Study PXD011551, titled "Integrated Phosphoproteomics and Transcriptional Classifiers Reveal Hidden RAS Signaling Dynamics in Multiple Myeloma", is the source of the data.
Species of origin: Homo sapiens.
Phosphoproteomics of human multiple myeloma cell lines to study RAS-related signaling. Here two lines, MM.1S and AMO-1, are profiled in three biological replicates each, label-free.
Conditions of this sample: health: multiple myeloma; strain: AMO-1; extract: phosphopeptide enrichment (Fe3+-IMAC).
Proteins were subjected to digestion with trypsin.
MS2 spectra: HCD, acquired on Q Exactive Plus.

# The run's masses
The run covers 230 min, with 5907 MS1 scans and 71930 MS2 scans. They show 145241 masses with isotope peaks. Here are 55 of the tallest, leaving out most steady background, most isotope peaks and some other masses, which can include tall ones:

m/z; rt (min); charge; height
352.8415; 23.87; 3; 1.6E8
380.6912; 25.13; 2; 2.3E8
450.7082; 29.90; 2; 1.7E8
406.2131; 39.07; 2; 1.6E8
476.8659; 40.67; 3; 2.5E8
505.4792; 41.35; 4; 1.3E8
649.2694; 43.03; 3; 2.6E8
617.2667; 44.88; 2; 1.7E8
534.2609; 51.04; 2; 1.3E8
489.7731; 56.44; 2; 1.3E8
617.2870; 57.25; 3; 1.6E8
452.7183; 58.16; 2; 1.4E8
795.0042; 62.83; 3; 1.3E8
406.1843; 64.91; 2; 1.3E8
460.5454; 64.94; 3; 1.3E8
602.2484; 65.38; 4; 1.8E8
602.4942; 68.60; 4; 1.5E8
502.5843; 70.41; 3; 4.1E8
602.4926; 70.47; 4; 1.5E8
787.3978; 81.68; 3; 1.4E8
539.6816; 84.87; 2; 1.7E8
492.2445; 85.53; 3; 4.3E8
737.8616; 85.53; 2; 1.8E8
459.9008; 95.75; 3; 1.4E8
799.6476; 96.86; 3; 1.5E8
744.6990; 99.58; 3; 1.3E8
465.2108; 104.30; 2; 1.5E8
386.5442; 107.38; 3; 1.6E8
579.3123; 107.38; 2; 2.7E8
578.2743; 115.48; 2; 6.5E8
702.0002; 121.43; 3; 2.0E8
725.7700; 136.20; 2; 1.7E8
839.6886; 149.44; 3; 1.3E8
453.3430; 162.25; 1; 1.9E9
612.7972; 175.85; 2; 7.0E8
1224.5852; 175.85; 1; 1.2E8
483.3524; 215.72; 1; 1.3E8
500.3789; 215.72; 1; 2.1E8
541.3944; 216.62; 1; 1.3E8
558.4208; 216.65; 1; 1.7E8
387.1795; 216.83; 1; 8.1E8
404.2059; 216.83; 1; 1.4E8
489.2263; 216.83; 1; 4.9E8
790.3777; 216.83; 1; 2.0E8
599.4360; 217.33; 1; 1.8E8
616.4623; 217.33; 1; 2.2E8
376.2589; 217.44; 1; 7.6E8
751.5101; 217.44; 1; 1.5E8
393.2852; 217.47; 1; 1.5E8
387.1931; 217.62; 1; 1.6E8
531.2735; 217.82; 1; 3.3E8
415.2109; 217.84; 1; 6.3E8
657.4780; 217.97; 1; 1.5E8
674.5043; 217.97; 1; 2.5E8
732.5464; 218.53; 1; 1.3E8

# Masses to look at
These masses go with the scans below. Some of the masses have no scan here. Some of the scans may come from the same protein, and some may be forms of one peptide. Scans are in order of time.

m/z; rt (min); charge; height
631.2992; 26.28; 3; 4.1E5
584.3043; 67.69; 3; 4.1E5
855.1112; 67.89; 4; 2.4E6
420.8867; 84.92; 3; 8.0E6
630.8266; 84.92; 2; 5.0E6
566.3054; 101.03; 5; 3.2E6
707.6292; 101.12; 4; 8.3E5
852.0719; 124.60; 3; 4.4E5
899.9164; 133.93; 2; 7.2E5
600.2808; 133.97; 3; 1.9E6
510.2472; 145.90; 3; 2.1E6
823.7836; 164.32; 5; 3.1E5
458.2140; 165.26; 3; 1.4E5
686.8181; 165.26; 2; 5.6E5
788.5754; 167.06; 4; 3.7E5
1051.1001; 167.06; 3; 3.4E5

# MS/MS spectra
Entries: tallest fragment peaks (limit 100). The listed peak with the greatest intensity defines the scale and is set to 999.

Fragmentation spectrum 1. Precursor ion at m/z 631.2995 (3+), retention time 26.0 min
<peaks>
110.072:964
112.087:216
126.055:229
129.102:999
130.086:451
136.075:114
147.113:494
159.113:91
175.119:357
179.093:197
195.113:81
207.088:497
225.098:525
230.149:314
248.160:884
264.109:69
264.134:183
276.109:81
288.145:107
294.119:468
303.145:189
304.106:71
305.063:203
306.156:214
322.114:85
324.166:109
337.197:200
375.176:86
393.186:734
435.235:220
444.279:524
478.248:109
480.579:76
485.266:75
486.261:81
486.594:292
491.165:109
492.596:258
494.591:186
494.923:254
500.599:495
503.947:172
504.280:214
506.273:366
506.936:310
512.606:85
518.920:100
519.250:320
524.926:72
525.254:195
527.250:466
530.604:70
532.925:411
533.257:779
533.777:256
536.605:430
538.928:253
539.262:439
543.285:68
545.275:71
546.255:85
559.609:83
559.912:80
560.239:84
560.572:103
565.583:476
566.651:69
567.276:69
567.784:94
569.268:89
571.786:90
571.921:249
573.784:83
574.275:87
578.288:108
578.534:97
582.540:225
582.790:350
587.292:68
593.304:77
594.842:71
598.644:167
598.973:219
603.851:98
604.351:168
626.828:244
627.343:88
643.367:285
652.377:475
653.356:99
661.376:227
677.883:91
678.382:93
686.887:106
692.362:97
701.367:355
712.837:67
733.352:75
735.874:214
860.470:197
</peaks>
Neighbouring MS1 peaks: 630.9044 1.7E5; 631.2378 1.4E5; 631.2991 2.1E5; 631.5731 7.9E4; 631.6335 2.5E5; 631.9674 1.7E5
Fragment matches: none
Top hit: unknown

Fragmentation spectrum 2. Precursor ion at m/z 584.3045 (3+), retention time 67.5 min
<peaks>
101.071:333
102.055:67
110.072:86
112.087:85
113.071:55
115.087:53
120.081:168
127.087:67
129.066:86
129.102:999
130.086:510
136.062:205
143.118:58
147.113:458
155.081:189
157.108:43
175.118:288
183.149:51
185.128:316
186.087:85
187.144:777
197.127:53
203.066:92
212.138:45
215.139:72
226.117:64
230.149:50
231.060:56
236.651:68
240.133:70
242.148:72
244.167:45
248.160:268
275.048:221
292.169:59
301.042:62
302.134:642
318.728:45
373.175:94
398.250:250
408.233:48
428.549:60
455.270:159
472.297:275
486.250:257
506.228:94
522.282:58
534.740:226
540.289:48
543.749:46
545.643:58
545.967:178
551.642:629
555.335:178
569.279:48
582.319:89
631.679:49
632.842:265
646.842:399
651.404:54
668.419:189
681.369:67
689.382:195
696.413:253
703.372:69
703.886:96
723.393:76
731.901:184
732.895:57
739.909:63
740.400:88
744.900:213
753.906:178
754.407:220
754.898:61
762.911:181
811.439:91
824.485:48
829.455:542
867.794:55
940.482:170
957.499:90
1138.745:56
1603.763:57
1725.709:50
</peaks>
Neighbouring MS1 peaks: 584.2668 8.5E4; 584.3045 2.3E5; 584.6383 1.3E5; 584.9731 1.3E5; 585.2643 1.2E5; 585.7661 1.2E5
Fragment matches: 101.071 [Imm-Q] | 102.055 [Imm-E] | 112.087 [Imm-R-NH3] | 127.087 [b2-NH3++] | 129.102 [y1-H2O] | 130.086 [y1-NH3] | 147.113 [y1] | 230.149 [y2-H2O] | 248.160 [y2] | 292.169 [b5++] | 398.250 [b3] | 455.270 [b4] | 551.642 [p-H3PO4+++] | 582.319 [b11-H3PO4++] | 646.842 [b12-H3PO4++] | 668.419 [a6] | 696.413 [b6] | 753.906 [b14-H3PO4++] | 754.407 [b14-H3PO4++ M+1] | 829.455 [y8-H3PO4]
Top hit: RLQGQLQGGS(ph)REITK
Confidence in the match: 0.99
Also possible: none

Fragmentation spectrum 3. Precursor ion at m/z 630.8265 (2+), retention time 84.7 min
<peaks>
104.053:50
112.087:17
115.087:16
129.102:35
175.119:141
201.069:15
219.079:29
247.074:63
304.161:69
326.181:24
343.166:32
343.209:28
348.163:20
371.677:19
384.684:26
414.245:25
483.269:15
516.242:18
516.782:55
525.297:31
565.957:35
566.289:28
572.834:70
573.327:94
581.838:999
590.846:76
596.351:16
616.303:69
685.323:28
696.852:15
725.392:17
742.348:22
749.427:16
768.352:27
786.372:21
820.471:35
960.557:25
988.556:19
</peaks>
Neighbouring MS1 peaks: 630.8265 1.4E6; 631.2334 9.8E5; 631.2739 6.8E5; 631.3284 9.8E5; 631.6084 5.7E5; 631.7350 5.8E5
Fragment matches: 112.087 [Imm-R-NH3] | 175.119 [y1] | 326.181 [y3-NH3] | 343.209 [y3] | 414.245 [y4] | 483.269 [y5-H3PO4] | 525.297 [y10-H3PO4++] | 581.838 [p-H3PO4++] | 596.351 [y6-H3PO4] | 725.392 [y7-H3PO4] | 749.427 [b7-H3PO4] | 820.471 [b8-H3PO4] | 988.556 [b10-H3PO4]
Top hit: LPARELS(ph)APAR
Confidence in the match: 0.99
Also possible: none

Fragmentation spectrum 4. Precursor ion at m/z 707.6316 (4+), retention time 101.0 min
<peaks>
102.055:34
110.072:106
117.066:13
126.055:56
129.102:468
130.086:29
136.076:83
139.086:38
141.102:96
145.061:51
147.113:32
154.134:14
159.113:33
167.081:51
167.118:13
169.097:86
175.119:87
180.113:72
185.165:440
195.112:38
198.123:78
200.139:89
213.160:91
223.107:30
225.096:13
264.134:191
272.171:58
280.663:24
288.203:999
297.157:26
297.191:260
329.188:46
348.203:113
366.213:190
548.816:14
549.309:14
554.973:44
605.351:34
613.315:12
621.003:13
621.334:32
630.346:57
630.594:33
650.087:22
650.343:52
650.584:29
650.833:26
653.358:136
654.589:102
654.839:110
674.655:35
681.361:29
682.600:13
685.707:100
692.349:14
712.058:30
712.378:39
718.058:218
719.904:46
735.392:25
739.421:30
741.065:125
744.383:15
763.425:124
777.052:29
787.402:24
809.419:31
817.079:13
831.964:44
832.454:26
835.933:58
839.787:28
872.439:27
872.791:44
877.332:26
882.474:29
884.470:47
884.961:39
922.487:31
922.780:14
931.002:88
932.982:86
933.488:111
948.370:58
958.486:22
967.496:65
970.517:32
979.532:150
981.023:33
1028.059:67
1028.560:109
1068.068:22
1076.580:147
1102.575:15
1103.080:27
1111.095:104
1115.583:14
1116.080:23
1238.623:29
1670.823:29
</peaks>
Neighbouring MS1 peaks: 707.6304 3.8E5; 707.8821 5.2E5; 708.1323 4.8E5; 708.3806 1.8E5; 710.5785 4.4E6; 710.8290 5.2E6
Fragment matches: 110.072 [Imm-H] | 141.102 [internal PA-CO] | 167.118 [internal PP-CO] | 169.097 [internal PA] | 175.119 [y1] | 185.165 [a2] | 195.112 [internal PP] | 200.139 [internal AK] | 213.160 [b2] | 225.096 [internal HS] | 288.203 [y2] | 297.191 [internal PAK] | 366.213 [y10+++] | 548.816 [y10++] | 554.973 [y15+++] | 605.351 [y11++] | 621.003 [y17+++] | 653.358 [y18+++] | 654.589 [y24++++] | 654.839 [y24++++ M+1] | 685.707 [y19+++] | 718.058 [y20+++] | 719.904 [y13++] | 763.425 [y14++] | 831.964 [y15++] | 872.439 [y24+++] | 882.474 [y16++] | 922.487 [y17-NH3++] | 931.002 [y17++] | 967.496 [b9] | 970.517 [y18-H2O++] | 979.532 [y18++] | 1028.059 [y19++] | 1028.560 [y19++ M+1] | 1068.068 [y20-NH3++] | 1076.580 [y20++] | 1111.095 [y21-H3PO4++]
Top hit: VIPAKS(ph)PPPPTHSTQLGAPSRKPDLR
Confidence in the match: 0.99
Also possible: none

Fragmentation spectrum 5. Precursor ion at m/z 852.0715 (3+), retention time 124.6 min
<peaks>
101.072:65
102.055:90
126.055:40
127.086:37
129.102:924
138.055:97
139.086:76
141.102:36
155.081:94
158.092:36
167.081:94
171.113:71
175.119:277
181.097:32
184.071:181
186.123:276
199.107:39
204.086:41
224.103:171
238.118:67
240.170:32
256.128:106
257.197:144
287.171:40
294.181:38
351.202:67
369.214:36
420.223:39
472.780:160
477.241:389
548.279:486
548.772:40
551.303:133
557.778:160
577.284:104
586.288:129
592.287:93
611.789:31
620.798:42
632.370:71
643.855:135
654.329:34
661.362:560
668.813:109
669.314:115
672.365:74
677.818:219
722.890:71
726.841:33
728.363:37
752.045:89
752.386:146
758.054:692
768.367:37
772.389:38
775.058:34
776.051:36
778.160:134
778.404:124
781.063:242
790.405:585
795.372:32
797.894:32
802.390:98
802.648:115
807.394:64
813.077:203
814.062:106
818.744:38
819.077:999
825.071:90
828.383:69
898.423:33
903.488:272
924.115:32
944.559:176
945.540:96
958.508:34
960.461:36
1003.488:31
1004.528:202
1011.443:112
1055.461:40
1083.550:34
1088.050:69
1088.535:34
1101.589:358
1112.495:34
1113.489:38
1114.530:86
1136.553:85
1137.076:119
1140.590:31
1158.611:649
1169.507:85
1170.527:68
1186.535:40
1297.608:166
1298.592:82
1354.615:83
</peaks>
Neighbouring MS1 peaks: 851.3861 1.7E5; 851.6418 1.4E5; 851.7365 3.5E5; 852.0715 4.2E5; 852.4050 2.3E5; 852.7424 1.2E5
Fragment matches: 102.055 [Imm-E] | 127.086 [internal PG-CO] | 155.081 [internal PG] | 158.092 [y1-NH3] | 171.113 [internal PT-CO] | 175.119 [y1] | 181.097 [internal PT-H2O] | 184.071 [b3-H3PO4] | 186.123 [internal GK] | 199.107 [internal PT] | 238.118 [internal GPT-H2O] | 256.128 [internal GPT] | 287.171 [internal TGK] | 369.214 [internal GPTL] | 420.223 [y4] | 477.241 [y5] | 548.279 [y6] | 551.303 [y11++] | 643.855 [y13++] | 661.362 [y7] | 672.365 [y14++] | 677.818 [b15-H3PO4++] | 722.890 [y15++] | 758.054 [y23+++] | 772.389 [y8-H2O] | 778.404 [y16-H2O++] | 790.405 [y8] | 795.372 [b9-H3PO4] | 819.077 [p-H3PO4+++] | 903.488 [y9] | 958.508 [y19++] | 1004.528 [y10] | 1011.443 [b11-H3PO4] | 1088.050 [y22++] | 1101.589 [y11] | 1112.495 [b12-H3PO4] | 1113.489 [b12-H3PO4 M+1] | 1140.590 [y12-H2O] | 1158.611 [y12] | 1169.507 [b13-H3PO4] | 1297.608 [b14-H3PO4]
Top hit: GGS(ph)PGSDRVSETGKGPTLELAGTGSR at M+1
Confidence in the match: 0.99
Also possible: none

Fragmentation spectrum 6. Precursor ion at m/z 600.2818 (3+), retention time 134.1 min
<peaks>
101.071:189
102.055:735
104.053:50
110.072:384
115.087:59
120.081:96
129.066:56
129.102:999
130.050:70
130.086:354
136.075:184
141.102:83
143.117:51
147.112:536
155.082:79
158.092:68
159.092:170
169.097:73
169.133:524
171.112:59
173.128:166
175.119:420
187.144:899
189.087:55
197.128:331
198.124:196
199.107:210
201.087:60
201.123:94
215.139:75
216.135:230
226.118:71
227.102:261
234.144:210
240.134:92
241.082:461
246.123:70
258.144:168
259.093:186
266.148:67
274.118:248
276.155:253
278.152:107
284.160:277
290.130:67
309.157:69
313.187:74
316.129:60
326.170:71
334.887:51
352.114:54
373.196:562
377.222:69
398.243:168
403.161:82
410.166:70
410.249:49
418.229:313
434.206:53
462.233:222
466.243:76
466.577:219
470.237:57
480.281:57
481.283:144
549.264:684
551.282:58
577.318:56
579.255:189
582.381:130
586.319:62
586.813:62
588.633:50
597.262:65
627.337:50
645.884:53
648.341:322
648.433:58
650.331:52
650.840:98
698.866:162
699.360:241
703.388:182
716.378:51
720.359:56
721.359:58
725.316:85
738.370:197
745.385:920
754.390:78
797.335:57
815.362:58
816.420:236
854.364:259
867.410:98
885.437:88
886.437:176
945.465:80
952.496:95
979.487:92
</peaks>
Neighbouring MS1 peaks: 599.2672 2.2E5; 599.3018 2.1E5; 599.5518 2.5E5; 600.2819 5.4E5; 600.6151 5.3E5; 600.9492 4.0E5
Fragment matches: 101.071 [Imm-Q] | 102.055 [Imm-E] | 129.102 [y1-H2O] | 130.086 [y1-NH3] | 147.112 [y1] | 159.092 [Imm-W] | 198.124 [b2-H2O] | 199.107 [b2-NH3] | 216.135 [b2] | 258.144 [y2-H2O] | 266.148 [internal PVS-H2O] | 276.155 [y2] | 284.160 [internal PVS] | 290.130 [b5-H2O++] | 373.196 [y6++] | 403.161 [internal SWE] | 462.233 [y3] | 470.237 [internal PVSW] | 549.264 [y4] | 579.255 [b5-H2O] | 597.262 [b5] | 725.316 [b6] | 745.385 [y6] | 816.420 [y7] | 854.364 [b7] | 945.465 [y8]
Top hit: KSS(ph)LTQEEAPVSWEK
Confidence in the match: 0.85
Also possible: KS(ph)SLTQEEAPVSWEK (0.10); KSSLT(ph)QEEAPVSWEK (0.05)

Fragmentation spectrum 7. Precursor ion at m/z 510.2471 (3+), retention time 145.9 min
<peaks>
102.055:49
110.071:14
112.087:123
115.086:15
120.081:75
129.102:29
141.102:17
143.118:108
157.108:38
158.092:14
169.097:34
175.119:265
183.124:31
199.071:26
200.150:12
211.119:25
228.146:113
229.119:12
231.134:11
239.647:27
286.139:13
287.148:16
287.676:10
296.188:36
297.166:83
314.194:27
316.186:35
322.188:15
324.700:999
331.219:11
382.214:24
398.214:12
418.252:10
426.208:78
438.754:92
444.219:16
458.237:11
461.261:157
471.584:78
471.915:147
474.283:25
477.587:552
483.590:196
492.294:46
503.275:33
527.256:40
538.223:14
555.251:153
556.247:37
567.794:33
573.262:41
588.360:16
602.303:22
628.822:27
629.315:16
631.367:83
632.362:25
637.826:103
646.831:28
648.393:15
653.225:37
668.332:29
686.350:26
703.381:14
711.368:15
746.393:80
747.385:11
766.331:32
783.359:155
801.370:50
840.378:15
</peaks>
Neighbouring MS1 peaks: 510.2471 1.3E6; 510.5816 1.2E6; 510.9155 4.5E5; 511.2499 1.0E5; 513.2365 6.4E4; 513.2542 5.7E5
Fragment matches: 102.055 [Imm-E] | 112.087 [Imm-R-NH3] | 120.081 [Imm-F] | 157.108 [y1-H2O] | 158.092 [y1-NH3] | 175.119 [y1] | 200.150 [a2] | 211.119 [b2-NH3] | 228.146 [b2] | 229.119 [internal LD] | 231.134 [y3-NH3++] | 239.647 [y3++] | 286.139 [internal LDG] | 287.676 [y4-NH3++] | 296.188 [y4++] | 297.166 [b3-H3PO4] | 314.194 [y2-NH3] | 316.186 [y5-NH3++] | 324.700 [y5++] | 331.219 [y2] | 382.214 [y6++] | 426.208 [b4-H3PO4] | 438.754 [y7++] | 461.261 [y3-NH3] | 474.283 [internal GLFR] | 477.587 [p-H3PO4+++] | 503.275 [y8++] | 555.251 [b5-H3PO4] | 567.794 [y9++] | 602.303 [y10-H3PO4++] | 628.822 [b11-H3PO4++] | 631.367 [y5-NH3] | 637.826 [y11-H3PO4++] | 648.393 [y5] | 653.225 [b5] | 668.332 [b6-H3PO4] | 746.393 [y6-NH3] | 783.359 [b7-H3PO4] | 840.378 [b8-H3PO4]
Top hit: RAS(ph)EELDGLFRR
Confidence in the match: 0.99
Also possible: none

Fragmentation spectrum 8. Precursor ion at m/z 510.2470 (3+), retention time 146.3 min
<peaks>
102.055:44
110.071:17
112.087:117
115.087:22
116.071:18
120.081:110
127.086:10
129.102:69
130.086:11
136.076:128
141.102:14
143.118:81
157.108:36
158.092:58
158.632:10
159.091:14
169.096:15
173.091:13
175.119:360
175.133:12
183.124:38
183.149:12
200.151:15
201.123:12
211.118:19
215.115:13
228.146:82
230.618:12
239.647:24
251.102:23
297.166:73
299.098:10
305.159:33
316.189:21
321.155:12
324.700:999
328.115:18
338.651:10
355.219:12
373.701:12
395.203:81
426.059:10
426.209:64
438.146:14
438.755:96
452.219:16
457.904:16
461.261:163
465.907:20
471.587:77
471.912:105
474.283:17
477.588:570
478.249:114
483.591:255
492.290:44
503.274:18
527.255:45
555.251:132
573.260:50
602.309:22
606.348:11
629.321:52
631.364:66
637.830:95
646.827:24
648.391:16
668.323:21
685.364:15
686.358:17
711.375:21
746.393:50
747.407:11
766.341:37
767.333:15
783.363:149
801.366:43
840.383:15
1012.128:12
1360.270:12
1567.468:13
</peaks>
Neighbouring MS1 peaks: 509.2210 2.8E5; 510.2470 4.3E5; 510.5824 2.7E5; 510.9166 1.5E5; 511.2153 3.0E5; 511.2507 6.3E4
The same precursor as scan 7 and at about the same time. Recurring here: that scan's b2, y1, y3++, y5, y5++, y7++ and y8++.
Fragment matches: 102.055 [Imm-E] | 112.087 [Imm-R-NH3] | 120.081 [Imm-F] | 157.108 [y1-H2O] | 158.092 [y1-NH3] | 175.119 [y1] | 200.151 [a2] | 211.118 [b2-NH3] | 228.146 [b2] | 239.647 [y3++] | 297.166 [b3-H3PO4] | 316.189 [y5-NH3++] | 324.700 [y5++] | 373.701 [y6-NH3++] | 426.209 [b4-H3PO4] | 438.755 [y7++] | 461.261 [y3-NH3] | 474.283 [internal GLFR] | 477.588 [p-H3PO4+++] | 503.274 [y8++] | 555.251 [b5-H3PO4] | 602.309 [y10-H3PO4++] | 631.364 [y5-NH3] | 637.830 [y11-H3PO4++] | 648.391 [y5] | 746.393 [y6-NH3] | 783.363 [b7-H3PO4] | 840.383 [b8-H3PO4]
Top hit: RAS(ph)EELDGLFRR
Confidence in the match: 0.99
Also possible: none

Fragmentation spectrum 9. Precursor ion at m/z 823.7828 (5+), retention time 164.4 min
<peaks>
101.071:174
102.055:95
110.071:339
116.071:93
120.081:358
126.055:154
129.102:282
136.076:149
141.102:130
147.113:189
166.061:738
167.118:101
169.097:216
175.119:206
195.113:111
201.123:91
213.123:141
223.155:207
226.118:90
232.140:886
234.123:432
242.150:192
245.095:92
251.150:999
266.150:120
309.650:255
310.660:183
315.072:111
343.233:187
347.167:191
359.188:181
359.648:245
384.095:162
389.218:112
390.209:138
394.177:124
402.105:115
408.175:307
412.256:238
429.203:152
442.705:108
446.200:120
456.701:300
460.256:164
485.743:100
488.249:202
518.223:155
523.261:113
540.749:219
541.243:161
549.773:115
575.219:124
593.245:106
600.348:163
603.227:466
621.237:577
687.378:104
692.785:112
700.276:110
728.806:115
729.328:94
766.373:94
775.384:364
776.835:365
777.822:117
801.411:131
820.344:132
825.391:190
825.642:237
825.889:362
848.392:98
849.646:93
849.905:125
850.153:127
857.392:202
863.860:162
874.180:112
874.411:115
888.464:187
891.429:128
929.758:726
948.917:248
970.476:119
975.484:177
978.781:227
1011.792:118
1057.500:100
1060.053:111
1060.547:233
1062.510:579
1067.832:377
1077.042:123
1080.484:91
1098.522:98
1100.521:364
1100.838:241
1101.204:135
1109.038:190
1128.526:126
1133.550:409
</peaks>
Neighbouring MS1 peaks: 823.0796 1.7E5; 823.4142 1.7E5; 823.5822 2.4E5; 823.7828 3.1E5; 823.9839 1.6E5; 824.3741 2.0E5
Fragment matches: 102.055 [a1] | 120.081 [Imm-F] | 136.076 [Imm-Y] | 141.102 [internal PA-CO] | 167.118 [internal PP-CO] | 169.097 [internal PA] | 175.119 [y1] | 195.113 [internal PP] | 201.123 [internal LS] | 226.118 [internal PAG] | 232.140 [y2] | 266.150 [internal PAP] | 309.650 [y5++] | 310.660 [b6-H3PO4++] | 347.167 [y3] | 359.188 [b7-H3PO4++] | 359.648 [b6++] | 389.218 [internal PPPP] | 408.175 [b7++] | 446.200 [y8++] | 456.701 [b8++] | 460.256 [internal PAPPP] | 518.223 [y15+++] | 523.261 [b5-H3PO4] | 540.749 [b10++] | 593.245 [a5] | 603.227 [b5-H2O] | 621.237 [b5] | 692.785 [y13++] | 700.276 [b6-H2O] | 776.835 [y15++] | 820.344 [y16++] | 825.391 [b24+++] | 863.860 [y17++] | 929.758 [y28+++] | 948.917 [y19++] | 978.781 [y29+++] | 1011.792 [y30+++] | 1060.053 [b21-H3PO4++] | 1060.547 [b21-H3PO4++ M+1] | 1067.832 [y32+++] | 1080.484 [b10] | 1100.521 [b21-NH3++] | 1109.038 [b21++] | 1128.526 [b22-H2O++]
Top hit: ERS(ph)PAPPPPAVFPAARPEPGDGLSSPAGGSYETGDRDDGR at M+2
Confidence in the match: 0.90
Also possible: none

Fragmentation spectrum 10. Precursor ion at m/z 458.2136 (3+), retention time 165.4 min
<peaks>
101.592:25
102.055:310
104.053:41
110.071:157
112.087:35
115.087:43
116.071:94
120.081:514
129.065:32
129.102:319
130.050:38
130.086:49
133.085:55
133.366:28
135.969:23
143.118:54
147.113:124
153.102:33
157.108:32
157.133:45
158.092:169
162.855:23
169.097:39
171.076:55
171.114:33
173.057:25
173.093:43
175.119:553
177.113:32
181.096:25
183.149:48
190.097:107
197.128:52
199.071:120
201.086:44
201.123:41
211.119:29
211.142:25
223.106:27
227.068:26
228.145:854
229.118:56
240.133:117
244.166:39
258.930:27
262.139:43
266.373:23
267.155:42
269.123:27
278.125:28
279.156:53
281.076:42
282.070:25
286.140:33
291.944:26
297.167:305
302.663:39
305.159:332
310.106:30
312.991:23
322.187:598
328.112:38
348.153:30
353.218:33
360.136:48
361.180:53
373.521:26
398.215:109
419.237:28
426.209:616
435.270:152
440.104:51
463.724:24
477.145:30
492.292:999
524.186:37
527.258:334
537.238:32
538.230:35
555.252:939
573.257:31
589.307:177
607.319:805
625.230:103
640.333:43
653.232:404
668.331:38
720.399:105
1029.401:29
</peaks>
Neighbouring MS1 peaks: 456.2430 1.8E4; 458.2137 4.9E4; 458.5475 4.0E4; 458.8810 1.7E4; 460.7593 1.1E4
Relative to scan 8, the neutral mass is about 156.10 Da lighter. The peaks in common include scan 8's b2 and y1. Shifted by that mass: that scan's y5 to 492.292 (y4 here).
Fragment matches: 102.055 [Imm-E] | 112.087 [Imm-R-NH3] | 120.081 [Imm-F] | 143.118 [internal GL-CO] | 157.108 [y1-H2O] | 158.092 [y1-NH3] | 171.114 [internal GL] | 173.057 [internal DG] | 175.119 [y1] | 201.123 [internal LD-CO] | 211.119 [b2-NH3] | 228.145 [b2] | 229.118 [internal LD] | 286.140 [internal LDG] | 297.167 [b3-H3PO4] | 305.159 [y2-NH3] | 322.187 [y2] | 426.209 [b4-H3PO4] | 435.270 [y3] | 492.292 [y4] | 524.186 [b4] | 555.252 [b5-H3PO4] | 589.307 [y5-H2O] | 607.319 [y5] | 625.230 [a5] | 653.232 [b5] | 668.331 [b6-H3PO4] | 720.399 [y6]
Top hit: RAS(ph)EELDGLFR
Confidence in the match: 0.99
Also possible: none

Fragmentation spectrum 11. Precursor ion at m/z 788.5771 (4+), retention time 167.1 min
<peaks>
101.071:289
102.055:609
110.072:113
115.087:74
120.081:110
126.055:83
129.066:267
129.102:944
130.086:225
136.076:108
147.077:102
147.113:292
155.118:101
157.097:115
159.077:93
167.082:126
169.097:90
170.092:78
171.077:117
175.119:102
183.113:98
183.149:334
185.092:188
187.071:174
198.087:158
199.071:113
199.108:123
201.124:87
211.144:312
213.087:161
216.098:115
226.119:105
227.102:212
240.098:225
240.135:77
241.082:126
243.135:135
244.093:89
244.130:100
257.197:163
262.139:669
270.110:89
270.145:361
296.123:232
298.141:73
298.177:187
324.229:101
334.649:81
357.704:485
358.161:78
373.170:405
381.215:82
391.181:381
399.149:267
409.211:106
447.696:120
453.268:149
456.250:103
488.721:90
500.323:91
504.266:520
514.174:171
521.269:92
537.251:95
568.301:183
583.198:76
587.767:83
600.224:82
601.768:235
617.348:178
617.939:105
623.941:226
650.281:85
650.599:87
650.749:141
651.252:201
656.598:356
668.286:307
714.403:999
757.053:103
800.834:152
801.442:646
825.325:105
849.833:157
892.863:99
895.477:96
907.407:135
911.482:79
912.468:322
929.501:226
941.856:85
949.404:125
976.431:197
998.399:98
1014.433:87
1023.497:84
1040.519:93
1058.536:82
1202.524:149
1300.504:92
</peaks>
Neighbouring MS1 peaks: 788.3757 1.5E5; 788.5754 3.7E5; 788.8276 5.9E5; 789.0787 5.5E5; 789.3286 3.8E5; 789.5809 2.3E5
Fragment matches: 101.071 [Imm-Q] | 102.055 [Imm-E] | 120.081 [Imm-F] | 129.102 [b2++] | 130.086 [y1-NH3] | 147.113 [y1] | 157.097 [internal SP-CO] | 159.077 [internal GE-CO] | 167.082 [internal SP-H2O] | 183.149 [internal PL-CO] | 185.092 [internal SP] | 187.071 [internal GE] | 198.087 [internal QS-H2O] | 199.108 [internal PE-CO] | 211.144 [internal PL] | 213.087 [internal PD] | 216.098 [internal QS] | 227.102 [internal PE] | 243.135 [internal LE] | 244.130 [y2-H2O] | 257.197 [b2] | 262.139 [y2] | 270.110 [internal PDG] | 298.177 [internal SPL] | 324.229 [internal PLL] | 357.704 [y6++] | 358.161 [internal LED] | 373.170 [y3-H2O] | 391.181 [y3] | 399.149 [internal EPDG] | 453.268 [internal PLLE] | 456.250 [y8-H2O++] | 488.721 [b9-H3PO4++] | 504.266 [y4] | 514.174 [internal PDGED] | 568.301 [internal PLLED] | 601.768 [b11-H3PO4++] | 617.348 [y5] | 650.749 [b11++] | 651.252 [b11++ M+1] | 714.403 [y6] | 800.834 [b15-H3PO4++] | 801.442 [y7] | 849.833 [b15++] | 907.407 [b8] | 911.482 [y8-H2O] | 912.468 [y8-NH3] | 929.501 [y8] | 941.856 [b17-H3PO4++] | 976.431 [b9-H3PO4] | 998.399 [b18-H3PO4++] | 1040.519 [y9-H2O] | 1058.536 [y9] | 1202.524 [b11-H3PO4] | 1300.504 [b11]
Top hit: KKGFNGC(cam)DS(ph)PEPDGEDS(ph)LEQSPLLEDK
Confidence in the match: 0.99
Also possible: none

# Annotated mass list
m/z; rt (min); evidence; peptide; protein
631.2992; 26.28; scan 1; unlabelled; -
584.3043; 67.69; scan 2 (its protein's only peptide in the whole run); RLQGQLQGGS(ph)REITK; COG5 (rests on one peptide)
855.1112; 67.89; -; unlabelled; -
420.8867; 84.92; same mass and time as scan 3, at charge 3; LPARELS(ph)APAR; ISCU
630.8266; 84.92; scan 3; LPARELS(ph)APAR; ISCU
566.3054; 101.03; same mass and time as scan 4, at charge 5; VIPAKS(ph)PPPPTHSTQLGAPSRKPDLR; MEF2D
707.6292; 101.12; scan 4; VIPAKS(ph)PPPPTHSTQLGAPSRKPDLR; MEF2D
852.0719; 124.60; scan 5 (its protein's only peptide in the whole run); GGS(ph)PGSDRVSETGKGPTLELAGTGSR at M+1; ASXL2 (rests on one peptide)
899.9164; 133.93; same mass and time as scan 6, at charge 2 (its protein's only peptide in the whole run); KSS(ph)LTQEEAPVSWEK (site uncertain); ASXL2 (rests on one peptide)
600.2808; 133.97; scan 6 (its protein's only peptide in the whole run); KSS(ph)LTQEEAPVSWEK (site uncertain); ASXL2 (rests on one peptide)
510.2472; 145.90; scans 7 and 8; RAS(ph)EELDGLFRR; MEF2D
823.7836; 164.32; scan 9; ERS(ph)PAPPPPAVFPAARPEPGDGLSSPAGGSYETGDRDDGR at M+2; MEF2D
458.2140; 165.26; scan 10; RAS(ph)EELDGLFR; MEF2D
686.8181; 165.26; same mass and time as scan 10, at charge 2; RAS(ph)EELDGLFR; MEF2D
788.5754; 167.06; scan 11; KKGFNGC(cam)DS(ph)PEPDGEDS(ph)LEQSPLLEDK; MEF2D
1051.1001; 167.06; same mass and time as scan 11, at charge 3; KKGFNGC(cam)DS(ph)PEPDGEDS(ph)LEQSPLLEDK; MEF2D

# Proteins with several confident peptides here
- Scans 4, 7, 8, 9, 10 and 11: 5 peptides of Myocyte-specific enhancer factor 2D (MEF2D, Q14814). These scans cover residues 90-116, 119-130, 246-271 and 448-487 of its 521 residues.
- Scans 5 and 6: 2 peptides of Putative Polycomb group protein ASXL2 (ASXL2, Q76L83). These scans cover residues 569-583 and 712-737 of its 1435 residues.